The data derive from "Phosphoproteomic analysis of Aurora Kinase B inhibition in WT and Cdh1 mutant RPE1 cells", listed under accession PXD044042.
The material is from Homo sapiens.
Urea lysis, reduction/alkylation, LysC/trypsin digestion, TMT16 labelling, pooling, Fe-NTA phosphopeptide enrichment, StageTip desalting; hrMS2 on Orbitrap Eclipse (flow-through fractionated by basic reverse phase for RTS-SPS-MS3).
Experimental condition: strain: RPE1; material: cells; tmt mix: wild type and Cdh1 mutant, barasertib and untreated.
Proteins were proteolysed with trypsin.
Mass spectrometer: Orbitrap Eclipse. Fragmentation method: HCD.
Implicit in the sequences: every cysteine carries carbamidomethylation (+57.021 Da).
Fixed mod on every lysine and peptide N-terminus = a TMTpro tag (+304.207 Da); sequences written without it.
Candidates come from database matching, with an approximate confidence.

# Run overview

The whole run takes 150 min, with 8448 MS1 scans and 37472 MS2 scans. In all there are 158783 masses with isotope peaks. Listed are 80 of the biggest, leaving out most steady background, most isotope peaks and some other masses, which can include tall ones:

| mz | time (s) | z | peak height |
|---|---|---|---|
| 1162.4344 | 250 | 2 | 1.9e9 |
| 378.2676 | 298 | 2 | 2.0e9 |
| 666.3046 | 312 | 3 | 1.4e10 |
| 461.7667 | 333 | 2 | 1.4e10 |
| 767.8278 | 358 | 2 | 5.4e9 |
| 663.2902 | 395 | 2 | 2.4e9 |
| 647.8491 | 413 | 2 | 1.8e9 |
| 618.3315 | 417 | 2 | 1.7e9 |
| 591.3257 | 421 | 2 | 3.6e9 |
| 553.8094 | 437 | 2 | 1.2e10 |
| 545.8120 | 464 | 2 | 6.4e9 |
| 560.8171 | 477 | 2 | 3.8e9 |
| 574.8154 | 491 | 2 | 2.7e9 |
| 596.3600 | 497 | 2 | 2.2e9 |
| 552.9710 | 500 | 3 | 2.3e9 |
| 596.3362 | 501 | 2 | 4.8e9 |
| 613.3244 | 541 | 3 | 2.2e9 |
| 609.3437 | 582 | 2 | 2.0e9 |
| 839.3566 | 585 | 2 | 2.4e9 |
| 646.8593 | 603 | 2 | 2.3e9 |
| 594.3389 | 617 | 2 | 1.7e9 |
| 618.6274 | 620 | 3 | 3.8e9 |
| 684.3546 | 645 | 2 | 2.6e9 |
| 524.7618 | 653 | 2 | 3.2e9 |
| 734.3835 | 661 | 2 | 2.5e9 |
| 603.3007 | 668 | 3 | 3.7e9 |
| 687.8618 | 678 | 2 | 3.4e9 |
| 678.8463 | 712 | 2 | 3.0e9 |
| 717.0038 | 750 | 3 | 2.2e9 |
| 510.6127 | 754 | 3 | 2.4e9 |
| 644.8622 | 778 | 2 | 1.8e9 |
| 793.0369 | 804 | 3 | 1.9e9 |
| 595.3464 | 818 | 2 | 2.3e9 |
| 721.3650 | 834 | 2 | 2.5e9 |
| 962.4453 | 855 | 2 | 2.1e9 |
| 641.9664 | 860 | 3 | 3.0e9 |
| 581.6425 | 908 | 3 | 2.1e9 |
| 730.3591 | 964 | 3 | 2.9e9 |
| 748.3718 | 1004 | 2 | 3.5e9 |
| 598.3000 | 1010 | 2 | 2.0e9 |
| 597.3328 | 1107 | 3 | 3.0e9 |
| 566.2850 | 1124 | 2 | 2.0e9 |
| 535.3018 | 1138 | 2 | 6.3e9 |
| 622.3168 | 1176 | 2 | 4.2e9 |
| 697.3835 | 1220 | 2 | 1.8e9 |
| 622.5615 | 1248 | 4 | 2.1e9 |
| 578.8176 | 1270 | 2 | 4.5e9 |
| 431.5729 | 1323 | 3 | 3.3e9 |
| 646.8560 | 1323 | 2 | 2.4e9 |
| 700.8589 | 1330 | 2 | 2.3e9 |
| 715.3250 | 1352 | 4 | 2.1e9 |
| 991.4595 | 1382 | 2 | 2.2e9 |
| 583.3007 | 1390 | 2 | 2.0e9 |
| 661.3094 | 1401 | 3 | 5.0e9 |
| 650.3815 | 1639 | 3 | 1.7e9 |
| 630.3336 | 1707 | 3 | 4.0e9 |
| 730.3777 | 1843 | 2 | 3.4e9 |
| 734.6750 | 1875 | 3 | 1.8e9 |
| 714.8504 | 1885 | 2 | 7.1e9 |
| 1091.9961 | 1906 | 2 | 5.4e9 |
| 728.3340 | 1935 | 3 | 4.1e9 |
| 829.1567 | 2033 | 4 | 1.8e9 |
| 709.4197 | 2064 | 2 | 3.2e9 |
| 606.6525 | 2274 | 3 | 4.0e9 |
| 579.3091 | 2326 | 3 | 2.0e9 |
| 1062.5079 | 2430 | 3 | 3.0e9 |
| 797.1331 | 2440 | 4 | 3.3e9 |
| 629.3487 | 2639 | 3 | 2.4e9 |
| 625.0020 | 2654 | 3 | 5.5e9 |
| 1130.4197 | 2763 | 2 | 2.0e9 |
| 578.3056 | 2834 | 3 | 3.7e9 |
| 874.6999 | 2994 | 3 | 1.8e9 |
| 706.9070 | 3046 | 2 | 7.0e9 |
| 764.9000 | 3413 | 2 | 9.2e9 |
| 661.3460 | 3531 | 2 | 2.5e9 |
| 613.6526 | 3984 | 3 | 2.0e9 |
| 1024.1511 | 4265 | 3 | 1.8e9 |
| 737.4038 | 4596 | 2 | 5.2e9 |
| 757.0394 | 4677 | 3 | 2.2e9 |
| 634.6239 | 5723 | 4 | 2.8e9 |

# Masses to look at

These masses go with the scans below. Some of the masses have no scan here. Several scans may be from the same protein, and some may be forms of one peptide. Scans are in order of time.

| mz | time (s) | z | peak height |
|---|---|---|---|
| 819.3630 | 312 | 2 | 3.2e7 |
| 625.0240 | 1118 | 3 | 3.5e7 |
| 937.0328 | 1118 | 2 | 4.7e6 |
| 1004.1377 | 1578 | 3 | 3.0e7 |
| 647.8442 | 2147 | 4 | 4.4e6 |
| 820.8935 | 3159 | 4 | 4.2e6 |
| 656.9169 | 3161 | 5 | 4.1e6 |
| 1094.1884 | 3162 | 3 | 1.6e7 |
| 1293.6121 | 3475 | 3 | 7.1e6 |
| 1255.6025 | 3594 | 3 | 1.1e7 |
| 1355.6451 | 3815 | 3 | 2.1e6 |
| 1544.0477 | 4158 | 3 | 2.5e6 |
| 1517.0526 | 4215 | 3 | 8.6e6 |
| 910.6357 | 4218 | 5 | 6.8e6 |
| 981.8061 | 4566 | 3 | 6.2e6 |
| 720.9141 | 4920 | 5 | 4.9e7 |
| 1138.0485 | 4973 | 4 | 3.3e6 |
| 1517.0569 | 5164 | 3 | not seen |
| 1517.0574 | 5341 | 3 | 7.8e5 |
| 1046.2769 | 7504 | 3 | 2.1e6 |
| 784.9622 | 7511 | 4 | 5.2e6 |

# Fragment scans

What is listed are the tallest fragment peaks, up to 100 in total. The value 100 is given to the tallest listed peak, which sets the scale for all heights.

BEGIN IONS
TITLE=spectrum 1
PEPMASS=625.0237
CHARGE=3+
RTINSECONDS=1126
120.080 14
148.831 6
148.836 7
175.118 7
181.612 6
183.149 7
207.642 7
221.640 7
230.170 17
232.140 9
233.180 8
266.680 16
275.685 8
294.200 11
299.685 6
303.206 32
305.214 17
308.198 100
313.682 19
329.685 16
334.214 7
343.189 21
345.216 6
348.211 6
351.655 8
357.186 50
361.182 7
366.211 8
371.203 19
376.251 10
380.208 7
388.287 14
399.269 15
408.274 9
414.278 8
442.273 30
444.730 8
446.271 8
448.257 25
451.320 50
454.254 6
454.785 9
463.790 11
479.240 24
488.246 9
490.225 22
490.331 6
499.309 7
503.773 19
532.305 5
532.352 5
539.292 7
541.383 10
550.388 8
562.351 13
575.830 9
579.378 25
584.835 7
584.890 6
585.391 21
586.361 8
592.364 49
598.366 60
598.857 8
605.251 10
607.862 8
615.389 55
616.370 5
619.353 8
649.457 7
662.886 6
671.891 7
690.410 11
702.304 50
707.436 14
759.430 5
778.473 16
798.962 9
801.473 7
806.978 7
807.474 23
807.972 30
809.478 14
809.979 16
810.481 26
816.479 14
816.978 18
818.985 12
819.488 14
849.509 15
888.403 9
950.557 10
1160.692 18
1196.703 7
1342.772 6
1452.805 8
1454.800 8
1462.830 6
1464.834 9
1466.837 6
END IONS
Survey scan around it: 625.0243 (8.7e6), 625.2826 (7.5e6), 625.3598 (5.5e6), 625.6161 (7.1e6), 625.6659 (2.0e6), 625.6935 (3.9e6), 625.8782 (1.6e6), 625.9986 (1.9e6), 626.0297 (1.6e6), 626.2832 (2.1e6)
Marked peaks: 266.680: b2++, 305.214: intact tag, 308.198: b3-H3PO4++, 357.186: b3++, 376.251: b1, 451.320: y1, 463.790: b6-H3PO4++, 499.309: b7-H3PO4++, 503.773: b6-H2O++, 532.352: b2, 539.292: b7-H2O++, 562.351: y2-NH3, 579.378: y2, 592.364: precursor-H3PO4+++, 598.857: b9-H3PO4++, 615.389: b3-H3PO4, 662.886: b10-H3PO4++, 690.410: y3-NH3, 707.436: y3, 778.473: y4, 849.509: y5, 950.557: y6, 1160.692: y8, 1196.703: b9-H3PO4
Leading candidate: ART[Phospho]PLTAAQQK (99%)
Protein: Protein capicua homolog (CIC, Q96RK0)

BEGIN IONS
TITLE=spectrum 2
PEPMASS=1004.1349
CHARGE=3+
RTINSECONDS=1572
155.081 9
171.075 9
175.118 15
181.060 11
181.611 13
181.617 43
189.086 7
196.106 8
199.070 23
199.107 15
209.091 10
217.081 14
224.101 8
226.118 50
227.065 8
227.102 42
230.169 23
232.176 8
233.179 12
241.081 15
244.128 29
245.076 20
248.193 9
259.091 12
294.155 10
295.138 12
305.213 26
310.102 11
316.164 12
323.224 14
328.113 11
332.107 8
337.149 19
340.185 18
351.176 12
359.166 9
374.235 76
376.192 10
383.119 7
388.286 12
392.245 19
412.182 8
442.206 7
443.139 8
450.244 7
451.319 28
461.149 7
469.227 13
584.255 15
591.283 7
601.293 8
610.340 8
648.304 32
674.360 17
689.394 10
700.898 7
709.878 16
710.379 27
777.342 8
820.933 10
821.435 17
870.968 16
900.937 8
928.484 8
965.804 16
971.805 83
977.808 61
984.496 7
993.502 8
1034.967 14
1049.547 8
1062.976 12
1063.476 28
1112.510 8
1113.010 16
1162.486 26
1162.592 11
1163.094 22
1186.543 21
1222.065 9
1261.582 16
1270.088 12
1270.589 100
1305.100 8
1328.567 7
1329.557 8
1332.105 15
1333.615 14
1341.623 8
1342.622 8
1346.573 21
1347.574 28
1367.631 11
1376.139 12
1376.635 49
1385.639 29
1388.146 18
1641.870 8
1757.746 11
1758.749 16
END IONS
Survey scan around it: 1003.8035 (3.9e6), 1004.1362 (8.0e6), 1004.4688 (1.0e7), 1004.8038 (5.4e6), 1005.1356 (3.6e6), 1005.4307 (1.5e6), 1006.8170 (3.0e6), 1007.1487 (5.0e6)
Marked peaks: 175.118: y1, 305.213: intact tag, 359.166: y4-NH3, 376.192: y4, 591.283: y6, 648.304: y7, 689.394: b4-H3PO4, 777.342: y8, 1062.976: y21++, 1063.476: y21++ isotope, 1112.510: y22++, 1113.010: y22++ isotope, 1162.486: y11, 1261.582: y25-NH3++, 1270.088: y25++, 1328.567: y13-H2O, 1329.557: y13-NH3, 1346.573: y13, 1347.574: y13 isotope, 1757.746: y17, 1758.749: y17 isotope
Leading candidate: S[Phospho]PAFVGPGRPGEQPSPCQEGSQGGSR (90%)
Protein: Protein capicua homolog (CIC, Q96RK0)

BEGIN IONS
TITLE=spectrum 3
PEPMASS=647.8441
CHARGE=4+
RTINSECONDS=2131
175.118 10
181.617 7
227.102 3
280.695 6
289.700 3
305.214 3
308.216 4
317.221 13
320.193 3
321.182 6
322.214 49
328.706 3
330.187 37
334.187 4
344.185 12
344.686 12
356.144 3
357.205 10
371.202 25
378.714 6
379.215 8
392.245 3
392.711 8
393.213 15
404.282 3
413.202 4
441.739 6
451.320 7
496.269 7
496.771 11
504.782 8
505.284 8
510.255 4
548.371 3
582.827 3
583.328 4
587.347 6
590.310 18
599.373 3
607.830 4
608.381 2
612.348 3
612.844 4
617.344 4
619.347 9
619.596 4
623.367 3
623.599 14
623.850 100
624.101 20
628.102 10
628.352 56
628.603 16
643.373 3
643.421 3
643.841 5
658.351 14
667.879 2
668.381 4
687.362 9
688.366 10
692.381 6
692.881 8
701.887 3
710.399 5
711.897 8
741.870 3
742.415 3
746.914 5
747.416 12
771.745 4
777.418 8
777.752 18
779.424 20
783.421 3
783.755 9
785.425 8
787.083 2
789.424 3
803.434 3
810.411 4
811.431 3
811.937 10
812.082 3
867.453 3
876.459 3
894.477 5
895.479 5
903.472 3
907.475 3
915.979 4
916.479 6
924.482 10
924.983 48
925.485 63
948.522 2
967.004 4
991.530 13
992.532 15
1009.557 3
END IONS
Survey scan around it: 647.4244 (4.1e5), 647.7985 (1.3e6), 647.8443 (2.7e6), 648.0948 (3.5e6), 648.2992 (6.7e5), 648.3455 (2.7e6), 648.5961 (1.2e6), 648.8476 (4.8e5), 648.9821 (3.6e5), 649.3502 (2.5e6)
Marked peaks: 175.118: y1, 280.695: b2++, 305.214: intact tag, 322.214: b3-H3PO4++, 371.202: b3++, 404.282: b1, 496.269: y9-NH3++, 504.782: y9++, 505.284: y9++ isotope, 582.827: y11++, 583.328: y11++ isotope, 643.421: b3-H3PO4, 658.351: y6, 667.879: y13++, 692.381: b11-H3PO4++, 692.881: b11-H3PO4++ isotope, 746.914: y15++, 811.431: y16++, 894.477: y8-NH3, 895.479: y8-NH3 isotope, 924.482: y18++, 991.530: y9-NH3, 992.532: y9-NH3 isotope
Leading candidate: VRT[Phospho]PEEASGLGVPPRPPTSTR (99%)
Protein: Protein capicua homolog (CIC, Q96RK0)

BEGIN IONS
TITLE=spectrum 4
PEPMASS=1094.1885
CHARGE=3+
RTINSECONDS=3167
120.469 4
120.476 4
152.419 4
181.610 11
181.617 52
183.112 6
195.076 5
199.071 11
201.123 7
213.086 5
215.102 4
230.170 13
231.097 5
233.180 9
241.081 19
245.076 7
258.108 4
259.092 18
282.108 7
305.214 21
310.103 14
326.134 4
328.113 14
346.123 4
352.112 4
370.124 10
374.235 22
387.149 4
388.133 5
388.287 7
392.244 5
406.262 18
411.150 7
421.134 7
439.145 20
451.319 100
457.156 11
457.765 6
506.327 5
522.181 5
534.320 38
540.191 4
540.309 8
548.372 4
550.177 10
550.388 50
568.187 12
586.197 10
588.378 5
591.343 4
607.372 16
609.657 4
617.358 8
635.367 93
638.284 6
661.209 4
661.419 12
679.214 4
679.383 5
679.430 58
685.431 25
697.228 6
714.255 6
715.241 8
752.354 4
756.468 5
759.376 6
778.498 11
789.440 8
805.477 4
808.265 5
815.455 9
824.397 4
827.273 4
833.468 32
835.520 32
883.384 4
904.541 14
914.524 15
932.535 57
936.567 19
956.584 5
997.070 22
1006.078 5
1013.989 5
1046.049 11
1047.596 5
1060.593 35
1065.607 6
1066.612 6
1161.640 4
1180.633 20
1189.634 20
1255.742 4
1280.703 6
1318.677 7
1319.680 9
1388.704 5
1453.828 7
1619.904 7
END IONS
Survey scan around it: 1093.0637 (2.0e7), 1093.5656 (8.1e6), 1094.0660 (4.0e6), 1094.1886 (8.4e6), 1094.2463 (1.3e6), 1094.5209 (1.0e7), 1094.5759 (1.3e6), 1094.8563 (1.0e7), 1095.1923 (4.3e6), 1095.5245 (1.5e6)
Marked peaks: 183.112: internal TV-H2O, 201.123: internal TV, 213.086: internal ET-H2O, 215.102: internal VD, 231.097: internal ET, 241.081: internal EE-H2O, 245.076: internal DE, 258.108: internal QE, 259.092: internal EE, 305.214: intact tag, 328.113: internal DET-H2O, 346.123: internal DET, 370.124: internal EEE-H2O, 387.149: internal QEE, 388.133: internal EEE, 406.262: b1, 451.319: y1, 506.327: a2, 534.320: b2, 550.388: y2, 607.372: a3, 617.358: b3-H2O, 635.367: b3, 661.419: y3-H2O, 679.430: y3, 778.498: y4, 805.477: a5, 815.455: b5-H2O, 833.468: b5, 835.520: y5, 904.541: a6, 914.524: b6-H2O, 932.535: b6, 936.567: y6, 1047.596: y7-H2O, 1060.593: b7, 1065.607: y7, 1066.612: y7 isotope, 1161.640: a8, 1180.633: y8, 1189.634: b8, 1318.677: b9, 1319.680: b9 isotope
Leading candidate: TQTPTVQEES[Phospho]EEEEVDETGVEVK (99%)
Protein: Nascent polypeptide-associated complex subunit alpha (NACA, Q13765) (or a close relative)

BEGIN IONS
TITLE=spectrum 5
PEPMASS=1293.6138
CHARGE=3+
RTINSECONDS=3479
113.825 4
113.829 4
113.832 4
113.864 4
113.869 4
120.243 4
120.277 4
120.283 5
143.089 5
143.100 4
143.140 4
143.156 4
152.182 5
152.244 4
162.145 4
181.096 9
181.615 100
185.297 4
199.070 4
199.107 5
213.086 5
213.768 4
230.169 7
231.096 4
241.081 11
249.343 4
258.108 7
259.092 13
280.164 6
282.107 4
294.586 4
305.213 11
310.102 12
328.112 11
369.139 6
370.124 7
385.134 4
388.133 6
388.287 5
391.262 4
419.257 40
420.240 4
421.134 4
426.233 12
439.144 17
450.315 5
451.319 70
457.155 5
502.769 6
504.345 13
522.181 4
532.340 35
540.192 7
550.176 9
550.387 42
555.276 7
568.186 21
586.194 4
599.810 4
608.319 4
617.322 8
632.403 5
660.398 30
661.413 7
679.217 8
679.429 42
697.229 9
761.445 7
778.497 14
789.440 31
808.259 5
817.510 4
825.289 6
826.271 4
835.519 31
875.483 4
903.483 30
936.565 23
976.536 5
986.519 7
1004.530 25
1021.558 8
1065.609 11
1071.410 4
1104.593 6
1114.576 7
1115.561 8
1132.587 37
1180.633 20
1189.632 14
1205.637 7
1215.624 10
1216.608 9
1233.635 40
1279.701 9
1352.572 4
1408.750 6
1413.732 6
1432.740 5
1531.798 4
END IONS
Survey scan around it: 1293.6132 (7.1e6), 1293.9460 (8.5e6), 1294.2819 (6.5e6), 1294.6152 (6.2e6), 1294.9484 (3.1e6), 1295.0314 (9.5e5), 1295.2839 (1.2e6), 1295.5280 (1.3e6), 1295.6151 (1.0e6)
Relative to scan 4, this peptide measures about 598.28 Da heavier. The peaks in common include scan 4's y1, y2, y3, y4, y5, y6, y7 and y8. Shifted by that mass: scan 4's b1 to 1004.530 (b6 here), b2 to 1132.587 (b7 here), b3 to 1233.635 (b8 here).
Marked peaks: 181.096: internal TP-H2O, 199.107: internal TP, 213.086: internal ET-H2O, 231.096: internal ET, 241.081: internal EE-H2O, 258.108: internal QE, 259.092: internal EE, 305.213: intact tag, 370.124: internal EEE-H2O, 388.133: internal EEE, 391.262: a1, 419.257: b1, 451.319: y1, 504.345: a2, 532.340: b2, 550.387: y2, 632.403: a3, 660.398: b3, 661.413: y3-H2O, 679.429: y3, 761.445: a4, 778.497: y4, 789.440: b4, 817.510: y5-H2O, 835.519: y5, 875.483: a5, 903.483: b5, 936.565: y6, 976.536: a6, 986.519: b6-H2O, 1004.530: b6, 1065.609: y7, 1104.593: a7, 1114.576: b7-H2O, 1115.561: b7-NH3, 1132.587: b7, 1180.633: y8, 1205.637: a8, 1215.624: b8-H2O, 1216.608: b8-NH3, 1233.635: b8, 1279.701: y9, 1408.750: y10, 1413.732: b10-H3PO4
Leading candidate: NIQENTQTPT[Phospho]VQEESEEEEVDETGVEVK (60%) / NIQENTQTPTVQEES[Phospho]EEEEVDETGVEVK (35%)
Protein: Nascent polypeptide-associated complex subunit alpha (NACA, Q13765) (or a close relative)

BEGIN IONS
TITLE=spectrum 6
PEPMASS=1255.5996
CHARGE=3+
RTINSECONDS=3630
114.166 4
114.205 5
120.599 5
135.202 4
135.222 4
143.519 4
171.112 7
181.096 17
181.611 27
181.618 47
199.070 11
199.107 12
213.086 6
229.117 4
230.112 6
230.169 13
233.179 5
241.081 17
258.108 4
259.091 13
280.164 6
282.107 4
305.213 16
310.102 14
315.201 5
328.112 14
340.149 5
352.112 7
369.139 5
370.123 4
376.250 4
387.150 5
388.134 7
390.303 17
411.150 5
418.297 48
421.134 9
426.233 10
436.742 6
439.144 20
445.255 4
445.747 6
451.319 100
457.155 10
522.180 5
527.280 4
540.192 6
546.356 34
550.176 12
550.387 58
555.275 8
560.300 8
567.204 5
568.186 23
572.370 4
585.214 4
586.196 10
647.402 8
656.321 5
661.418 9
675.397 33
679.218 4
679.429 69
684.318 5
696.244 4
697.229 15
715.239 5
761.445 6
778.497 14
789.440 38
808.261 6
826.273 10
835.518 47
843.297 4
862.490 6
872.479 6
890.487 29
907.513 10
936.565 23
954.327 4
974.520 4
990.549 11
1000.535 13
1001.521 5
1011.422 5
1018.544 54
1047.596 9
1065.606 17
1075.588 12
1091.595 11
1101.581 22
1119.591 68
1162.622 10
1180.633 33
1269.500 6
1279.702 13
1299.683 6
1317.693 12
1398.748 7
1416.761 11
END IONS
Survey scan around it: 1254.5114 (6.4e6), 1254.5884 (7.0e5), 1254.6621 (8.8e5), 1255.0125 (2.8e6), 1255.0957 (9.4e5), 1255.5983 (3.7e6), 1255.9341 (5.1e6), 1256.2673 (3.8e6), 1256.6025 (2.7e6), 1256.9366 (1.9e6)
Relative to scan 4, the neutral mass is about 484.23 Da heavier. The peaks in common include scan 4's y1, y2, y3, y4, y5, y6, y7 and y8. Moved by the same mass: that scan's b1 to 890.487 (b5 here), b2 to 1018.544 (b6 here), b3 to 1119.591 (b7 here), b5 to 1317.693 (b9 here), b6 to 1416.761 (b10 here).
Marked peaks: 171.112: internal TP-CO, 181.096: internal TP-H2O, 199.107: internal TP, 229.117: internal EV, 230.112: internal TQ, 241.081: internal EE-H2O, 258.108: internal QE, 259.091: internal EE, 305.213: intact tag, 369.139: internal QEE-H2O, 370.123: internal EEE-H2O, 387.150: internal QEE, 388.134: internal EEE, 390.303: a1, 418.297: b1, 426.233: internal PTVQ, 451.319: y1, 546.356: b2, 550.387: y2, 555.275: internal PTVQE, 647.402: a3, 661.418: y3-H2O, 675.397: b3, 679.429: y3, 684.318: internal PTVQEE, 761.445: a4, 778.497: y4, 789.440: b4, 835.518: y5, 862.490: a5, 872.479: b5-H2O, 890.487: b5, 936.565: y6, 990.549: a6, 1000.535: b6-H2O, 1001.521: b6-NH3, 1018.544: b6, 1047.596: y7-H2O, 1065.606: y7, 1091.595: a7, 1101.581: b7-H2O, 1119.591: b7, 1162.622: y8-H2O, 1180.633: y8, 1279.702: y9, 1299.683: b9-H2O, 1317.693: b9, 1398.748: b10-H2O, 1416.761: b10
Leading candidate: IQENTQTPTVQEES[Phospho]EEEEVDETGVEVK (98%)
Protein: Nascent polypeptide-associated complex subunit alpha (NACA, Q13765) (or a close relative)

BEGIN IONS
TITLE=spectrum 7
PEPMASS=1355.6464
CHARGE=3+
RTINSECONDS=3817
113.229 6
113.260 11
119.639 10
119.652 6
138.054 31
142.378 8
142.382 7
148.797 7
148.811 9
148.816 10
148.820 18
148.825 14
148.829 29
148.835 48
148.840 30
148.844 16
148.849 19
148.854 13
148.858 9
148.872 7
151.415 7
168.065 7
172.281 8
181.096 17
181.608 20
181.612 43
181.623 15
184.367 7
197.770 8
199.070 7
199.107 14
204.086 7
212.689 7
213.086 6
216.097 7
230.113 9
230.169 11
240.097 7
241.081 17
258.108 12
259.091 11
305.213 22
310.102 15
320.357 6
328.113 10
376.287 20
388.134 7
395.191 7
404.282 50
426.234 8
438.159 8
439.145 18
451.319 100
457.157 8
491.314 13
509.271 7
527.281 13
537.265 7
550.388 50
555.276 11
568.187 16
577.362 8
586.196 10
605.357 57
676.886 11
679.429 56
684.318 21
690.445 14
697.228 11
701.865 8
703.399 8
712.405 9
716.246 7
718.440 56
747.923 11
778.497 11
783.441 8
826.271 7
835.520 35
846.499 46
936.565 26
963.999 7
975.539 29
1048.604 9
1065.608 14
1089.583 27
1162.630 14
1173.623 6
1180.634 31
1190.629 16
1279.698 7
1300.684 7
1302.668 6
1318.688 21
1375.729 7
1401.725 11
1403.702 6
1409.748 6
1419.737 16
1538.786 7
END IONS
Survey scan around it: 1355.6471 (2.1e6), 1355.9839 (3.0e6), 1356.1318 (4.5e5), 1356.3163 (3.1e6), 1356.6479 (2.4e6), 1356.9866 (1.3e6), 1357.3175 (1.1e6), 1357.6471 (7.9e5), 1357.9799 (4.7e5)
Compared with scan 6, the neutral mass is about 300.14 Da heavier. Recurring here: that scan's y2, y3, y4, y5, y6, y7, y8 and y9. Moved by the same mass: scan 6's b1 to 718.440 (b4 here), b2 to 846.499 (b5 here), b3 to 975.539 (b6 here), b4 to 1089.583 (b7 here), b5 to 1190.629 (b8 here).
Marked peaks: 181.096: internal TP-H2O, 199.107: internal TP, 216.097: internal NT, 230.113: internal TQ, 240.097: internal QE-H2O, 241.081: internal EE-H2O, 258.108: internal QE, 259.091: internal EE, 305.213: intact tag, 376.287: a1, 388.134: internal EEE, 404.282: b1, 426.234: internal PTVQ, 451.319: y1, 491.314: b2, 550.388: y2, 555.276: internal PTVQE, 577.362: a3, 605.357: b3, 679.429: y3, 684.318: internal PTVQEE, 690.445: a4, 718.440: b4, 778.497: y4, 835.520: y5, 846.499: b5, 936.565: y6, 975.539: b6, 1065.608: y7, 1089.583: b7, 1162.630: y8-H2O, 1180.634: y8, 1190.629: b8, 1279.698: y9, 1300.684: b9-H2O, 1318.688: b9, 1401.725: b10-H2O, 1419.737: b10
Leading candidate: VSNIQENTQTPTVQEES[Phospho]EEEEVDETGVEVK (55%) / VSNIQENTQTPT[Phospho]VQEESEEEEVDETGVEVK (35%) / VSNIQENTQT[Phospho]PTVQEESEEEEVDETGVEVK (5%)
Protein: Nascent polypeptide-associated complex subunit alpha (NACA, Q13765)

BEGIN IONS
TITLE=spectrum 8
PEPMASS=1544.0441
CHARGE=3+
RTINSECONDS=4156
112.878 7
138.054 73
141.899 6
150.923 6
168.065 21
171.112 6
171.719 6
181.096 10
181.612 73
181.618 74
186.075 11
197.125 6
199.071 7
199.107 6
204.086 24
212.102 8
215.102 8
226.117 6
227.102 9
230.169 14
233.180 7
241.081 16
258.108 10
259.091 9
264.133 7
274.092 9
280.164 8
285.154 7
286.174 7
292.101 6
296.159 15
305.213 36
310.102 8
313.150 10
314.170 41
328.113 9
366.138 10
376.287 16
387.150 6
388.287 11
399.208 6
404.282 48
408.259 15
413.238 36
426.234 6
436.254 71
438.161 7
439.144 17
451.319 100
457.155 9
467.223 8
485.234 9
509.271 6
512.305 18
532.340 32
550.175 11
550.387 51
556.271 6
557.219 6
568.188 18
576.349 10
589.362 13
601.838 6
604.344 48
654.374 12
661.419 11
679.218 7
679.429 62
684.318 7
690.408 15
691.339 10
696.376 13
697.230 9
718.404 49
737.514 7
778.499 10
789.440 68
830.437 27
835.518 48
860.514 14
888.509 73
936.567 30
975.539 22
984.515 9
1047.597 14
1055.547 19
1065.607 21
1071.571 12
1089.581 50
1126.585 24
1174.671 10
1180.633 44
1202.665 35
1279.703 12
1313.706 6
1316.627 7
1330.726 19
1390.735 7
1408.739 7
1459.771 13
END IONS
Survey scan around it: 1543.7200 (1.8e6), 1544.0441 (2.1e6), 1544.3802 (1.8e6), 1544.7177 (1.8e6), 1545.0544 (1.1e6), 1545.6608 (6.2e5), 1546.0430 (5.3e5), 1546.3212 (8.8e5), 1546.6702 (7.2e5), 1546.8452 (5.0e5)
Marked peaks: 171.112: internal AV, 181.096: internal PT-H2O, 199.107: internal PT, 215.102: internal VD, 241.081: internal EE-H2O, 258.108: internal QE, 259.091: internal EE, 305.213: intact tag, 376.287: a1, 387.150: internal QEE, 404.282: b1, 426.234: internal PTVQ, 451.319: y1, 485.234: internal NIQE, 532.340: b2, 550.387: y2, 589.362: b3, 661.419: y3-H2O, 679.429: y3, 684.318: internal PTVQEE, 690.408: a4, 718.404: b4, 778.499: y4, 789.440: b5, 835.518: y5, 860.514: a6, 888.509: b6, 936.567: y6, 975.539: b7, 1047.597: y7-H2O, 1065.607: y7, 1071.571: b8-H2O, 1089.581: b8, 1174.671: a9, 1180.633: y8, 1202.665: b9, 1279.703: y9, 1313.706: b10-NH3, 1330.726: b10, 1390.735: y10-H2O, 1408.739: y10, 1459.771: b11
Leading candidate: VQGEAVSNIQENTQT[Phospho]PTVQEES[Phospho]EEEEVDETGVEVK picked at isotope +1 (35%) / VQGEAVSNIQENT[Phospho]QT[Phospho]PTVQEESEEEEVDETGVEVK picked at isotope +1 (25%) / VQGEAVSNIQENTQT[Phospho]PT[Phospho]VQEESEEEEVDETGVEVK picked at isotope +1 (20%) / VQGEAVSNIQENT[Phospho]QTPTVQEES[Phospho]EEEEVDETGVEVK picked at isotope +1 (10%)
Protein: Nascent polypeptide-associated complex subunit alpha (NACA, Q13765)

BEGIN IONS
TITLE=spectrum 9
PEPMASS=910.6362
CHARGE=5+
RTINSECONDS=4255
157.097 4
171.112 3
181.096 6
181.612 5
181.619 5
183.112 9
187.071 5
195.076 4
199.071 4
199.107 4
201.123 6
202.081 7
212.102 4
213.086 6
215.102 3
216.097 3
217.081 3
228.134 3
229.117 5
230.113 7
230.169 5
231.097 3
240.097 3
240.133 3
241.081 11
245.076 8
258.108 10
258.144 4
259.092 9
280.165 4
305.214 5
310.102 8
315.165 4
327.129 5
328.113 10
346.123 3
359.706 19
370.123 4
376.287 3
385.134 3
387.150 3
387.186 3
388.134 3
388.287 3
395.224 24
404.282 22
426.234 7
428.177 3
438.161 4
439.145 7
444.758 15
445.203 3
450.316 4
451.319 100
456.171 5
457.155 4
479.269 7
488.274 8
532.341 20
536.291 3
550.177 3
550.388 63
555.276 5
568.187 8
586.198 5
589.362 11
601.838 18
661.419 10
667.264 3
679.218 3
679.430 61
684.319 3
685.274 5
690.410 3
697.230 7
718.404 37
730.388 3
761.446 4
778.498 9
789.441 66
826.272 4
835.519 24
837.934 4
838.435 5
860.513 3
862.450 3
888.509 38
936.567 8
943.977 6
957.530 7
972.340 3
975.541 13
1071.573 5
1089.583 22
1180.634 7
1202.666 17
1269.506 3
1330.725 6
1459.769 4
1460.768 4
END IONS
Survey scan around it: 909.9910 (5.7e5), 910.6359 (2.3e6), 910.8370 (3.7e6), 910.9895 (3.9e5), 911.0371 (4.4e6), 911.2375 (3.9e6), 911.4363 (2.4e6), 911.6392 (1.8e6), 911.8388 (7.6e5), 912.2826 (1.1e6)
Compared with scan 6, this peptide measures about 784.37 Da heavier. Recurring here: scan 6's y1, y2, y3, y4, y5, y6 and y8. Shifted by that mass: that scan's b1 to 1202.666 (b9 here), b2 to 1330.725 (b10 here), b3 to 1459.769 (b11 here).
Marked peaks: 157.097: internal GV, 171.112: internal AV, 181.096: internal PT-H2O, 183.112: internal TV-H2O, 187.071: internal GE, 199.071: internal ES-H2O, 199.107: internal PT, 201.123: internal TV, 202.081: internal SN, 212.102: internal TQ-H2O, 213.086: internal ET-H2O, 215.102: internal VD, 216.097: internal NT, 217.081: internal ES, 228.134: internal NI, 229.117: internal EV, 230.113: internal TQ, 231.097: internal ET, 240.097: internal QE-H2O, 240.133: internal AVS-H2O, 241.081: internal EE-H2O, 245.076: internal DE, 258.108: internal QE, 258.144: internal AVS, 259.092: internal EE, 305.214: intact tag, 315.165: internal SNI, 328.113: internal EES-H2O, 346.123: internal EES, 370.123: internal EEE-H2O, 376.287: a1, 387.150: internal QEE, 387.186: internal EAVS, 388.134: internal EEE, 404.282: b1, 426.234: internal PTVQ, 451.319: y1, 532.341: b2, 550.388: y2, 555.276: internal PTVQE, 589.362: b3, 661.419: y3-H2O, 679.430: y3, 684.319: internal PTVQEE, 690.410: a4, 718.404: b4, 761.446: a5, 778.498: y4, 789.441: b5, 835.519: y5, 860.513: a6, 888.509: b6, 936.567: y6, 957.530: b7-H2O, 975.541: b7, 1071.573: b8-H2O, 1089.583: b8, 1180.634: y8, 1202.666: b9, 1330.725: b10, 1459.769: b11, 1460.768: b11 isotope
Leading candidate: VQGEAVSNIQENTQT[Phospho]PTVQEESEEEEVDETGVEVK (60%) / VQGEAVSNIQENTQTPTVQEES[Phospho]EEEEVDETGVEVK (25%) / VQGEAVSNIQENTQTPT[Phospho]VQEESEEEEVDETGVEVK (10%)
Protein: Nascent polypeptide-associated complex subunit alpha (NACA, Q13765)

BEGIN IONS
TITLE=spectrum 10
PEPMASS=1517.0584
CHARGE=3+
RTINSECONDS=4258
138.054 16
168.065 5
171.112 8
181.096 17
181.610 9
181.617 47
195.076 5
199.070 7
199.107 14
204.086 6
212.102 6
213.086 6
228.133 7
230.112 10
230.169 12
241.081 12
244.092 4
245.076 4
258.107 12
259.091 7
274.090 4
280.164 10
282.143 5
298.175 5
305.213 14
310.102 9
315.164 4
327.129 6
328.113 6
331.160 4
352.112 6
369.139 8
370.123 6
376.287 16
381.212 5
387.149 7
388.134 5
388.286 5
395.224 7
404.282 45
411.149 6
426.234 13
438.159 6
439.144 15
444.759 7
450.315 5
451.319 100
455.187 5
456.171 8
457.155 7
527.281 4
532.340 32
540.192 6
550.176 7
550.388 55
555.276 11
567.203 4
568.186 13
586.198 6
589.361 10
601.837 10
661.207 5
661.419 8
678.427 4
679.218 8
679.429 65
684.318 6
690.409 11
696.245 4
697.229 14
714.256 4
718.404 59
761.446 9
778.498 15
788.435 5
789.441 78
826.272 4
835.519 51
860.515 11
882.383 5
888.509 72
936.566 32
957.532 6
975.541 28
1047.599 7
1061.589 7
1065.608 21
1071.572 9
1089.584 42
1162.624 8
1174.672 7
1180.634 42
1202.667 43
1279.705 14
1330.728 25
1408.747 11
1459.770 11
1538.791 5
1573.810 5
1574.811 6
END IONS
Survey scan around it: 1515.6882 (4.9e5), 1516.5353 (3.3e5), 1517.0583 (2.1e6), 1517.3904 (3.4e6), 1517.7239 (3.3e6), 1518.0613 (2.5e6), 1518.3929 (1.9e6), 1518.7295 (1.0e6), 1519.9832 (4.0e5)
Against scan 6, this peptide measures about 784.38 Da heavier. The peaks in common include scan 6's y2, y3, y4, y5, y6, y7, y8 and y9. Moved by the same mass: scan 6's b1 to 1202.667 (b9 here), b2 to 1330.728 (b10 here), b3 to 1459.770 (b11 here), b4 to 1573.810 (b12 here).
Marked peaks: 171.112: internal AV, 181.096: internal PT-H2O, 199.107: internal PT, 212.102: internal TQ-H2O, 228.133: internal NI, 230.112: internal TQ, 241.081: internal EE-H2O, 244.092: internal EN, 245.076: internal DE, 258.107: internal QE, 259.091: internal EE, 280.164: internal PTV-H2O, 298.175: internal PTV, 305.213: intact tag, 315.164: internal SNI, 369.139: internal QEE-H2O, 370.123: internal EEE-H2O, 376.287: a1, 387.149: internal QEE, 388.134: internal EEE, 404.282: b1, 426.234: internal PTVQ, 451.319: y1, 532.340: b2, 550.388: y2, 555.276: internal PTVQE, 589.361: b3, 661.419: y3-H2O, 679.429: y3, 684.318: internal PTVQEE, 690.409: a4, 718.404: b4, 761.446: a5, 778.498: y4, 789.441: b5, 835.519: y5, 860.515: a6, 888.509: b6, 936.566: y6, 957.532: b7-H2O, 975.541: b7, 1047.599: y7-H2O, 1061.589: a8, 1065.608: y7, 1071.572: b8-H2O, 1089.584: b8, 1162.624: y8-H2O, 1174.672: a9, 1180.634: y8, 1202.667: b9, 1279.705: y9, 1330.728: b10, 1408.747: y10, 1459.770: b11, 1573.810: b12, 1574.811: b12 isotope
Leading candidate: VQGEAVSNIQENTQT[Phospho]PTVQEESEEEEVDETGVEVK (55%) / VQGEAVSNIQENTQTPTVQEES[Phospho]EEEEVDETGVEVK (25%) / VQGEAVSNIQENTQTPT[Phospho]VQEESEEEEVDETGVEVK (10%) / VQGEAVSNIQENT[Phospho]QTPTVQEESEEEEVDETGVEVK (10%)
Protein: Nascent polypeptide-associated complex subunit alpha (NACA, Q13765)

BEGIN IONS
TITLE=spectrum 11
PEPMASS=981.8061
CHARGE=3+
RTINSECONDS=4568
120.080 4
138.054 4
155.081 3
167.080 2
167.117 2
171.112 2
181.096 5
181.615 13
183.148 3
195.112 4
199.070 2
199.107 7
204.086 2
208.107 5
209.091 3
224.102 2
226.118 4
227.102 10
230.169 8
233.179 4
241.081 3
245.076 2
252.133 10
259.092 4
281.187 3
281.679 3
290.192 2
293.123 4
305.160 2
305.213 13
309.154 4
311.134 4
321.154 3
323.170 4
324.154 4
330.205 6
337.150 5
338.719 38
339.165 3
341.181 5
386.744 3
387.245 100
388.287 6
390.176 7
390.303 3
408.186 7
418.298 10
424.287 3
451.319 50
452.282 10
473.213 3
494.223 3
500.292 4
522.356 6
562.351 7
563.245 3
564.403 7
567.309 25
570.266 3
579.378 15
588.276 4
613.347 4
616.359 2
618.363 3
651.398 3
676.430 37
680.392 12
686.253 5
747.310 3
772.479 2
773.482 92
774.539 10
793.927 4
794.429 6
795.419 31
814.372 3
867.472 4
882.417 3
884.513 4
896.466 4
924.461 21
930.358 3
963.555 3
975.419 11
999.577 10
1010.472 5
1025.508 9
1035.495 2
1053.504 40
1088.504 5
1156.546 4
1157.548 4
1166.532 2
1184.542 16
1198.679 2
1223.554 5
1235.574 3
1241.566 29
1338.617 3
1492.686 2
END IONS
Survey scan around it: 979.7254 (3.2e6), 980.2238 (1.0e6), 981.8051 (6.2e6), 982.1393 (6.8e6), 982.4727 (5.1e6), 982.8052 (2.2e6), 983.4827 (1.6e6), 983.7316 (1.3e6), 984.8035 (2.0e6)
Marked peaks: 120.080: immonium F, 155.081: internal GP, 167.117: internal PP-CO, 171.112: internal PT-CO, 181.096: internal PT-H2O, 195.112: internal PP, 199.107: internal PT, 209.091: internal PE-H2O, 226.118: internal PQ, 227.102: internal PE, 241.081: internal EE-H2O, 245.076: internal DE, 252.133: internal GPP, 259.092: internal EE, 281.679: y2-NH3++, 290.192: y2++, 305.213: intact tag, 309.154: internal GPPG, 323.170: internal PPQ, 324.154: internal PEP, 330.205: y3-NH3++, 338.719: y3++, 339.165: internal PPGS, 387.245: y4++, 424.287: a1, 451.319: y1, 452.282: b1, 500.292: y6++, 562.351: y2-NH3, 567.309: b2, 579.378: y2, 676.430: y3, 680.392: b3, 773.482: y4, 795.419: b4, 884.513: y5-H2O, 896.466: a5, 924.461: b5, 999.577: y6, 1010.472: y16++, 1025.508: a6, 1035.495: b6-H2O, 1053.504: b6, 1156.546: a7, 1157.548: a7 isotope, 1166.532: b7-H2O, 1184.542: b7, 1223.554: b8-H2O, 1241.566: b8, 1338.617: b9, 1492.686: b11
Leading candidate: FDLDEEMGPPGSS[Phospho]PTPEPPQK (60%) / FDLDEEMGPPGSSPT[Phospho]PEPPQK (25%) / FDLDEEMGPPGS[Phospho]SPTPEPPQK (10%)
Protein: Endonuclease 8-like 2 (NEIL2, Q969S2)

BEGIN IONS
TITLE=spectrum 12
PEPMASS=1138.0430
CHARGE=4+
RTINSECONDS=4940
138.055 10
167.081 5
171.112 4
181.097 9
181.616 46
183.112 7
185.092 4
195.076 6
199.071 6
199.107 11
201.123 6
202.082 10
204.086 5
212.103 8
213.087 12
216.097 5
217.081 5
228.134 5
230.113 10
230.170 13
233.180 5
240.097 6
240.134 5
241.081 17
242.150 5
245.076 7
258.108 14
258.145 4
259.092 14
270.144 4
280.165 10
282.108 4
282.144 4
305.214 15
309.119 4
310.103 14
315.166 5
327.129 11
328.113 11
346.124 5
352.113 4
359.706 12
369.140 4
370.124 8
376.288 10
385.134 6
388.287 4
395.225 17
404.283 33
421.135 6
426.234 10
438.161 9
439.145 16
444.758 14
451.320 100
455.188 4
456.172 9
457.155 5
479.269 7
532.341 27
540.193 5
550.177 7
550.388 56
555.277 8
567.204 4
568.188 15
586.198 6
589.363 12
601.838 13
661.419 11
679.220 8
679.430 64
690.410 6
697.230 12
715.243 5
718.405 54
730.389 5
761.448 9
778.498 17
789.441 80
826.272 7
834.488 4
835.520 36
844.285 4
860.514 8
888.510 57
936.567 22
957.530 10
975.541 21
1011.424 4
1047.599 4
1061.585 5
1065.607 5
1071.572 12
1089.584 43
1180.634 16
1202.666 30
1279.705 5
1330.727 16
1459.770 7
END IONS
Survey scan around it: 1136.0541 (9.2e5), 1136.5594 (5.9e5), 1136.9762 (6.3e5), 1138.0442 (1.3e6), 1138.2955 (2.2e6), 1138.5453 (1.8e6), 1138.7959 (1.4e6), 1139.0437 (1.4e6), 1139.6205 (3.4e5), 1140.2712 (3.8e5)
Relative to scan 6, the neutral mass is about 784.37 Da heavier. Shared peaks include that scan's y2, y3, y4, y5, y6, y7, y8 and y9. Moved by the same mass: that scan's b1 to 1202.666 (b9 here), b2 to 1330.727 (b10 here), b3 to 1459.770 (b11 here).
Marked peaks: 171.112: internal AV, 181.097: internal PT-H2O, 183.112: internal TV-H2O, 199.071: internal ES-H2O, 199.107: internal PT, 201.123: internal TV, 202.082: internal SN, 212.103: internal TQ-H2O, 216.097: internal NT, 217.081: internal ES, 228.134: internal NI, 230.113: internal TQ, 240.097: internal QE-H2O, 240.134: internal AVS-H2O, 241.081: internal EE-H2O, 242.150: internal IQ, 245.076: internal DE, 258.108: internal QE, 258.145: internal AVS, 259.092: internal EE, 305.214: intact tag, 315.166: internal SNI, 328.113: internal EES-H2O, 346.124: internal EES, 376.288: a1, 404.283: b1, 426.234: internal PTVQ, 451.320: y1, 532.341: b2, 550.388: y2, 555.277: internal PTVQE, 589.363: b3, 661.419: y3-H2O, 679.430: y3, 690.410: a4, 718.405: b4, 761.448: a5, 778.498: y4, 789.441: b5, 835.520: y5, 860.514: a6, 888.510: b6, 936.567: y6, 957.530: b7-H2O, 975.541: b7, 1047.599: y7-H2O, 1061.585: a8, 1065.607: y7, 1071.572: b8-H2O, 1089.584: b8, 1180.634: y8, 1202.666: b9, 1279.705: y9, 1330.727: b10, 1459.770: b11
Leading candidate: VQGEAVSNIQENTQT[Phospho]PTVQEESEEEEVDETGVEVK (50%) / VQGEAVSNIQENTQTPTVQEES[Phospho]EEEEVDETGVEVK (20%) / VQGEAVSNIQENT[Phospho]QTPTVQEESEEEEVDETGVEVK (15%) / VQGEAVSNIQENTQTPT[Phospho]VQEESEEEEVDETGVEVK (10%)
Protein: Nascent polypeptide-associated complex subunit alpha (NACA, Q13765)

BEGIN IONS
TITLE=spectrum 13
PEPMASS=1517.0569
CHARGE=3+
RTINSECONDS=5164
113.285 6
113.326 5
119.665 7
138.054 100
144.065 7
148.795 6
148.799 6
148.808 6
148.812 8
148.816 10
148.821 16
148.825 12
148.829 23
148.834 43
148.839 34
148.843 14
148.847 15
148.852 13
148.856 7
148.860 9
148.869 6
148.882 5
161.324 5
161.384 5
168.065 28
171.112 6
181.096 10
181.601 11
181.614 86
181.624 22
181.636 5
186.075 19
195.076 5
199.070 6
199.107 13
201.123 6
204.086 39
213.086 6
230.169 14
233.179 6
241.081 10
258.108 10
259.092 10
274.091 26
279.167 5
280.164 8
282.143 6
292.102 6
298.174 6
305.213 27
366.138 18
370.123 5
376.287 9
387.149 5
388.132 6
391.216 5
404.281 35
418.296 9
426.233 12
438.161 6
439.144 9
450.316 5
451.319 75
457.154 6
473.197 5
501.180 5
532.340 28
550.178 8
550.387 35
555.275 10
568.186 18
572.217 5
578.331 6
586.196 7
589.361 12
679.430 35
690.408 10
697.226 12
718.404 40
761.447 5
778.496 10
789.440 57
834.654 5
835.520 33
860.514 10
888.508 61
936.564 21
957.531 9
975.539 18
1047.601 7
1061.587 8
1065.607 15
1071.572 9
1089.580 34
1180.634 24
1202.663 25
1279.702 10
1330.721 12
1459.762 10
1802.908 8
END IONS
Relative to scan 6, the neutral mass is about 784.37 Da heavier. The peaks in common include that scan's y2, y3, y4, y5, y6, y7, y8 and y9. Shifted by that mass: scan 6's b1 to 1202.663 (b9 here), b2 to 1330.721 (b10 here), b3 to 1459.762 (b11 here), b6 to 1802.908 (b14 here).
Marked peaks: 258.108: internal GEA, 280.164: internal PTV-H2O, 298.174: internal PTV, 305.213: intact tag, 370.123: internal EEE-H2O, 376.287: a1, 387.149: internal QEE, 388.132: internal EEE, 404.281: b1, 426.233: internal PTVQ, 451.319: y1, 473.197: internal QENT, 532.340: b2, 550.387: y2, 555.275: internal PTVQE, 589.361: b3, 679.430: y3, 690.408: a4, 718.404: b4, 761.447: a5, 778.496: y4, 789.440: b5, 835.520: y5, 860.514: a6, 888.508: b6, 936.564: y6, 957.531: b7-H2O, 975.539: b7, 1047.601: y7-H2O, 1061.587: a8, 1065.607: y7, 1071.572: b8-H2O, 1089.580: b8, 1180.634: y8, 1202.663: b9, 1279.702: y9, 1330.721: b10, 1459.762: b11, 1802.908: b14
Leading candidate: VQGEAVSNIQENTQT[Phospho]PTVQEESEEEEVDETGVEVK (50%) / VQGEAVSNIQENTQTPTVQEES[Phospho]EEEEVDETGVEVK (25%) / VQGEAVSNIQENTQTPT[Phospho]VQEESEEEEVDETGVEVK (15%) / VQGEAVSNIQENT[Phospho]QTPTVQEESEEEEVDETGVEVK (5%)
Protein: Nascent polypeptide-associated complex subunit alpha (NACA, Q13765)

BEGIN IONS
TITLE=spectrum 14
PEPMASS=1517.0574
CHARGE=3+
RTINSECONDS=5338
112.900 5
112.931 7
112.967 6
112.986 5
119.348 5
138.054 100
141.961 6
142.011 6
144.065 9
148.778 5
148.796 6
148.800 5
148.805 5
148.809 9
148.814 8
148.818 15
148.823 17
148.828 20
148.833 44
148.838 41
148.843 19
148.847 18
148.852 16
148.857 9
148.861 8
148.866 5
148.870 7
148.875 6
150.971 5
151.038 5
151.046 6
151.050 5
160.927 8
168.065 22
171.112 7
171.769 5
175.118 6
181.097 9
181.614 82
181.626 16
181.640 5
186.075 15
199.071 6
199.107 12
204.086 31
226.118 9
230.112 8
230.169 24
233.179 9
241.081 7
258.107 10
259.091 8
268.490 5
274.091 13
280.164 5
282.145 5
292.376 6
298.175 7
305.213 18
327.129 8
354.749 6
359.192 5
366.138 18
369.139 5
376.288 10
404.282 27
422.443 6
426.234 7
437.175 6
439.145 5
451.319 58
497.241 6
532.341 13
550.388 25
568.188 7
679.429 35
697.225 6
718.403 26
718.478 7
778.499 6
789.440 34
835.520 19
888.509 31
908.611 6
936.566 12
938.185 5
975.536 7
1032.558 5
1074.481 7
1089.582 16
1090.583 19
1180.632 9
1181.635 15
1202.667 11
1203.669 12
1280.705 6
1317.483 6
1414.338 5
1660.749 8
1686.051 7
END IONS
Marked peaks: 258.107: internal GEA, 280.164: internal PTV-H2O, 298.175: internal PTV, 305.213: intact tag, 376.288: a1, 404.282: b1, 426.234: internal PTVQ, 451.319: y1, 532.341: b2, 550.388: y2, 679.429: y3, 718.403: b4, 778.499: y4, 789.440: b5, 835.520: y5, 888.509: b6, 936.566: y6, 975.536: b7, 1089.582: b8, 1090.583: b8 isotope, 1180.632: y8, 1202.667: b9, 1203.669: b9 isotope
Leading candidate: VQGEAVSNIQENTQT[Phospho]PTVQEESEEEEVDETGVEVK (45%) / VQGEAVSNIQENTQTPTVQEES[Phospho]EEEEVDETGVEVK (20%) / VQGEAVSNIQENT[Phospho]QTPTVQEESEEEEVDETGVEVK (10%) / VQGEAVSNIQENTQTPT[Phospho]VQEESEEEEVDETGVEVK (10%)
Protein: Nascent polypeptide-associated complex subunit alpha (NACA, Q13765)

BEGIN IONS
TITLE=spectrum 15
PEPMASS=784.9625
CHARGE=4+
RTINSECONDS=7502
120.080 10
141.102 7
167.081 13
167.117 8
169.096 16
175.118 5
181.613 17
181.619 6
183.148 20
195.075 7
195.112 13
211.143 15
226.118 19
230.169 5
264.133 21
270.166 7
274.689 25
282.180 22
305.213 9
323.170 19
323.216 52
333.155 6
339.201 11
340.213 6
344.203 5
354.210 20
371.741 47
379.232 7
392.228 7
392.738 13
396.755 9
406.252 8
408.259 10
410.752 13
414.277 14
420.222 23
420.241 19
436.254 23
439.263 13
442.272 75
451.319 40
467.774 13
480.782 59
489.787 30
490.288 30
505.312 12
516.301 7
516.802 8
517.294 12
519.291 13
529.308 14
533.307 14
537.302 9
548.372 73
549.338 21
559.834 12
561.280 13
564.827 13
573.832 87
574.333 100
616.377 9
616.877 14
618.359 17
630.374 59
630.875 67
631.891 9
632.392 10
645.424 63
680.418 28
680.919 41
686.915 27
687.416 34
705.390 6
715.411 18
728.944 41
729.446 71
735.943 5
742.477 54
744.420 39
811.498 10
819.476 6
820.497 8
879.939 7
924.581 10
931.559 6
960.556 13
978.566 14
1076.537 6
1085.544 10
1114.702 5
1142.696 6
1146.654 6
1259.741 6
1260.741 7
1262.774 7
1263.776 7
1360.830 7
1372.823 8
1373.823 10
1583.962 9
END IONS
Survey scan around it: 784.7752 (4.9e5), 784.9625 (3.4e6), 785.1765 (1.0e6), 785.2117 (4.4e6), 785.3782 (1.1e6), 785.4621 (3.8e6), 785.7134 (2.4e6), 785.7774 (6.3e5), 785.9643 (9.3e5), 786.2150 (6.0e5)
Marked peaks: 141.102: internal PA-CO, 167.117: internal PP-CO, 169.096: internal PA, 183.148: internal LP-CO, 195.112: internal PP, 211.143: internal LP, 226.118: internal PQ, 270.166: b2++, 274.689: y2++, 282.180: internal PAL, 305.213: intact tag, 323.170: internal PPQ, 323.216: y3++, 339.201: internal PQL, 354.210: b4++, 371.741: y4++, 379.232: internal PPAL, 406.252: y5-H3PO4++, 410.752: b5++, 414.277: a1, 420.222: internal PPPQ, 436.254: internal PPQL, 439.263: b6++, 442.272: b1, 451.319: y1, 480.782: b7-H2O++, 489.787: b7++, 490.288: b7++ isotope, 529.308: b8-H2O++, 533.307: internal PPPQL, 537.302: internal PPALGT, 548.372: y2, 549.338: internal PPQLL, 564.827: b9-H2O++, 573.832: b9++, 574.333: b9++ isotope, 630.374: b10++, 630.875: b10++ isotope, 631.891: y9-H3PO4++, 632.392: y9-H3PO4++ isotope, 645.424: y3, 680.418: y10-H3PO4++, 680.919: y10-H3PO4++ isotope, 686.915: b11++, 687.416: b11++ isotope, 728.944: y11-H3PO4++, 729.446: y11-H3PO4++ isotope, 742.477: y4, 811.498: y5-H3PO4, 820.497: b5, 924.581: y6-H3PO4, 960.556: b7-H2O, 978.566: b7, 1146.654: b9, 1259.741: b10, 1260.741: b10 isotope, 1262.774: y9-H3PO4, 1263.776: y9-H3PO4 isotope, 1372.823: b11, 1373.823: b11 isotope
Leading candidate: HPPALGTPALLPLPPPQLLS[Phospho]PPPK (99%)
Protein: Protein capicua homolog (CIC, Q96RK0)

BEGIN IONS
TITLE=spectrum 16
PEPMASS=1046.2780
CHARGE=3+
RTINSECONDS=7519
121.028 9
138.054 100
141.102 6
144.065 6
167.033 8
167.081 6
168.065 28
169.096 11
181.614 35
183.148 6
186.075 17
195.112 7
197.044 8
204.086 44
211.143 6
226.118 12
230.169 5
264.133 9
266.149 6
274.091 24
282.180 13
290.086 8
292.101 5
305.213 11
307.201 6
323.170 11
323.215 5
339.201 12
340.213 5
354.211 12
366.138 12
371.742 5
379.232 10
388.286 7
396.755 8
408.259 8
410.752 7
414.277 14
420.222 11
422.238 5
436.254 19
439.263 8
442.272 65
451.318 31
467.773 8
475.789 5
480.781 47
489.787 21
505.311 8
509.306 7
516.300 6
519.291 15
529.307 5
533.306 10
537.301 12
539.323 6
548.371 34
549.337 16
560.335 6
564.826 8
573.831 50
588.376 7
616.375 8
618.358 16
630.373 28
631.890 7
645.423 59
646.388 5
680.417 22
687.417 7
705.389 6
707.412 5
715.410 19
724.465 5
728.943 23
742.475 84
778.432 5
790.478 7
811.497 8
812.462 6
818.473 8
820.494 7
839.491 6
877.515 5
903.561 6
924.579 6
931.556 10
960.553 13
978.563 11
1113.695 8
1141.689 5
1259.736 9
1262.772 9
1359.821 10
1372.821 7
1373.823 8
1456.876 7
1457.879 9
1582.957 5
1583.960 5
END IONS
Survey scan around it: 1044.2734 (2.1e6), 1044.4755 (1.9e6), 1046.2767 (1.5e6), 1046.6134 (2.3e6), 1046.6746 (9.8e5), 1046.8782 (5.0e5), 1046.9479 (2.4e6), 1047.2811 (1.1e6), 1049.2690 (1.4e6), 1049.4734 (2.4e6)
The same neutral mass as scan 15, in a different charge state and at about the same time. The peaks in common include scan 15's b10++, b11, y1, y2, y3, y3++, y4 and y4++.
Marked peaks: 141.102: internal PA-CO, 169.096: internal PA, 183.148: internal LP-CO, 195.112: internal PP, 211.143: internal LP, 226.118: internal PQ, 266.149: internal PPA, 282.180: internal PAL, 305.213: intact tag, 323.170: internal PPQ, 323.215: y3++, 339.201: internal PQL, 354.211: b4++, 371.742: y4++, 379.232: internal PPAL, 410.752: b5++, 414.277: a1, 420.222: internal PPPQ, 436.254: internal PPQL, 439.263: b6++, 442.272: b1, 451.318: y1, 480.781: b7-H2O++, 489.787: b7++, 529.307: b8-H2O++, 533.306: internal PPPQL, 537.301: internal PPALGT, 539.323: b2, 548.371: y2, 549.337: internal PPQLL, 564.826: b9-H2O++, 573.831: b9++, 630.373: b10++, 631.890: y9-H3PO4++, 645.423: y3, 646.388: internal PPPQLL, 680.417: y10-H3PO4++, 707.412: b4, 724.465: y4-H2O, 728.943: y11-H3PO4++, 742.475: y4, 811.497: y5-H3PO4, 820.494: b5, 877.515: b6, 924.579: y6-H3PO4, 960.553: b7-H2O, 978.563: b7, 1259.736: b10, 1262.772: y9-H3PO4, 1359.821: y10-H3PO4, 1372.821: b11, 1373.823: b11 isotope, 1456.876: y11-H3PO4, 1457.879: y11-H3PO4 isotope, 1582.957: b13, 1583.960: b13 isotope
Leading candidate: HPPALGTPALLPLPPPQLLS[Phospho]PPPK (99%)
Protein: Protein capicua homolog (CIC, Q96RK0)

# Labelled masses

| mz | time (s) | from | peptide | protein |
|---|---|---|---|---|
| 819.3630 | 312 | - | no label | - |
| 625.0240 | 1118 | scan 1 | ART[Phospho]PLTAAQQK | CIC |
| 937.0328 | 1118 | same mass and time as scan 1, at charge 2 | ART[Phospho]PLTAAQQK | CIC |
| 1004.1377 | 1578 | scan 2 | S[Phospho]PAFVGPGRPGEQPSPCQEGSQGGSR | CIC |
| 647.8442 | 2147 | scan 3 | VRT[Phospho]PEEASGLGVPPRPPTSTR | CIC |
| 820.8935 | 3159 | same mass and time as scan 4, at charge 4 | TQTPTVQEES[Phospho]EEEEVDETGVEVK | NACA (or a close relative) |
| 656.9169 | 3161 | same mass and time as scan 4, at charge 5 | TQTPTVQEES[Phospho]EEEEVDETGVEVK | NACA (or a close relative) |
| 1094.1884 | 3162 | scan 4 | TQTPTVQEES[Phospho]EEEEVDETGVEVK | NACA (or a close relative) |
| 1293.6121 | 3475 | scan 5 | NIQENTQTPT[Phospho]VQEESEEEEVDETGVEVK (site uncertain) | NACA (or a close relative) |
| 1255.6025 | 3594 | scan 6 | IQENTQTPTVQEES[Phospho]EEEEVDETGVEVK | NACA (or a close relative) |
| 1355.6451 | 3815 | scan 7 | VSNIQENTQTPTVQEES[Phospho]EEEEVDETGVEVK (site uncertain) | NACA |
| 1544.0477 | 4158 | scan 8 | VQGEAVSNIQENTQT[Phospho]PTVQEES[Phospho]EEEEVDETGVEVK picked at isotope +1 (site uncertain) | NACA |
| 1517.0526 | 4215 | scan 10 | VQGEAVSNIQENTQT[Phospho]PTVQEESEEEEVDETGVEVK (site uncertain) | NACA |
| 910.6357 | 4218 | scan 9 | VQGEAVSNIQENTQT[Phospho]PTVQEESEEEEVDETGVEVK (site uncertain) | NACA |
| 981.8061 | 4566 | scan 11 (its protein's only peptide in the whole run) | FDLDEEMGPPGSS[Phospho]PTPEPPQK (site uncertain) | NEIL2 (rests on one peptide) |
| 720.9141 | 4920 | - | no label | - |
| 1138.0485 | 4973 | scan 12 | VQGEAVSNIQENTQT[Phospho]PTVQEESEEEEVDETGVEVK (site uncertain) | NACA |
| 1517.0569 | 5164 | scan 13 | VQGEAVSNIQENTQT[Phospho]PTVQEESEEEEVDETGVEVK (site uncertain) | NACA |
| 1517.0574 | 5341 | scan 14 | VQGEAVSNIQENTQT[Phospho]PTVQEESEEEEVDETGVEVK (site uncertain) | NACA |
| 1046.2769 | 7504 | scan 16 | HPPALGTPALLPLPPPQLLS[Phospho]PPPK | CIC |
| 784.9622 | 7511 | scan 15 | HPPALGTPALLPLPPPQLLS[Phospho]PPPK | CIC |

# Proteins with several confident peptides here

- Scans 1, 2, 3, 15 and 16: 4 peptides of Protein capicua homolog (CIC, Q96RK0). These scans cover residues 141-161, 404-453 and 470-480 of its 2517 residues.
- Scans 4, 5, 6, 7, 8, 9, 10, 12, 13 and 14: 5 peptides of Nascent polypeptide-associated complex subunit alpha (NACA, Q13765). These scans cover residues 145-179 of its 215 residues. 3 of the peptides could also come from a close relative.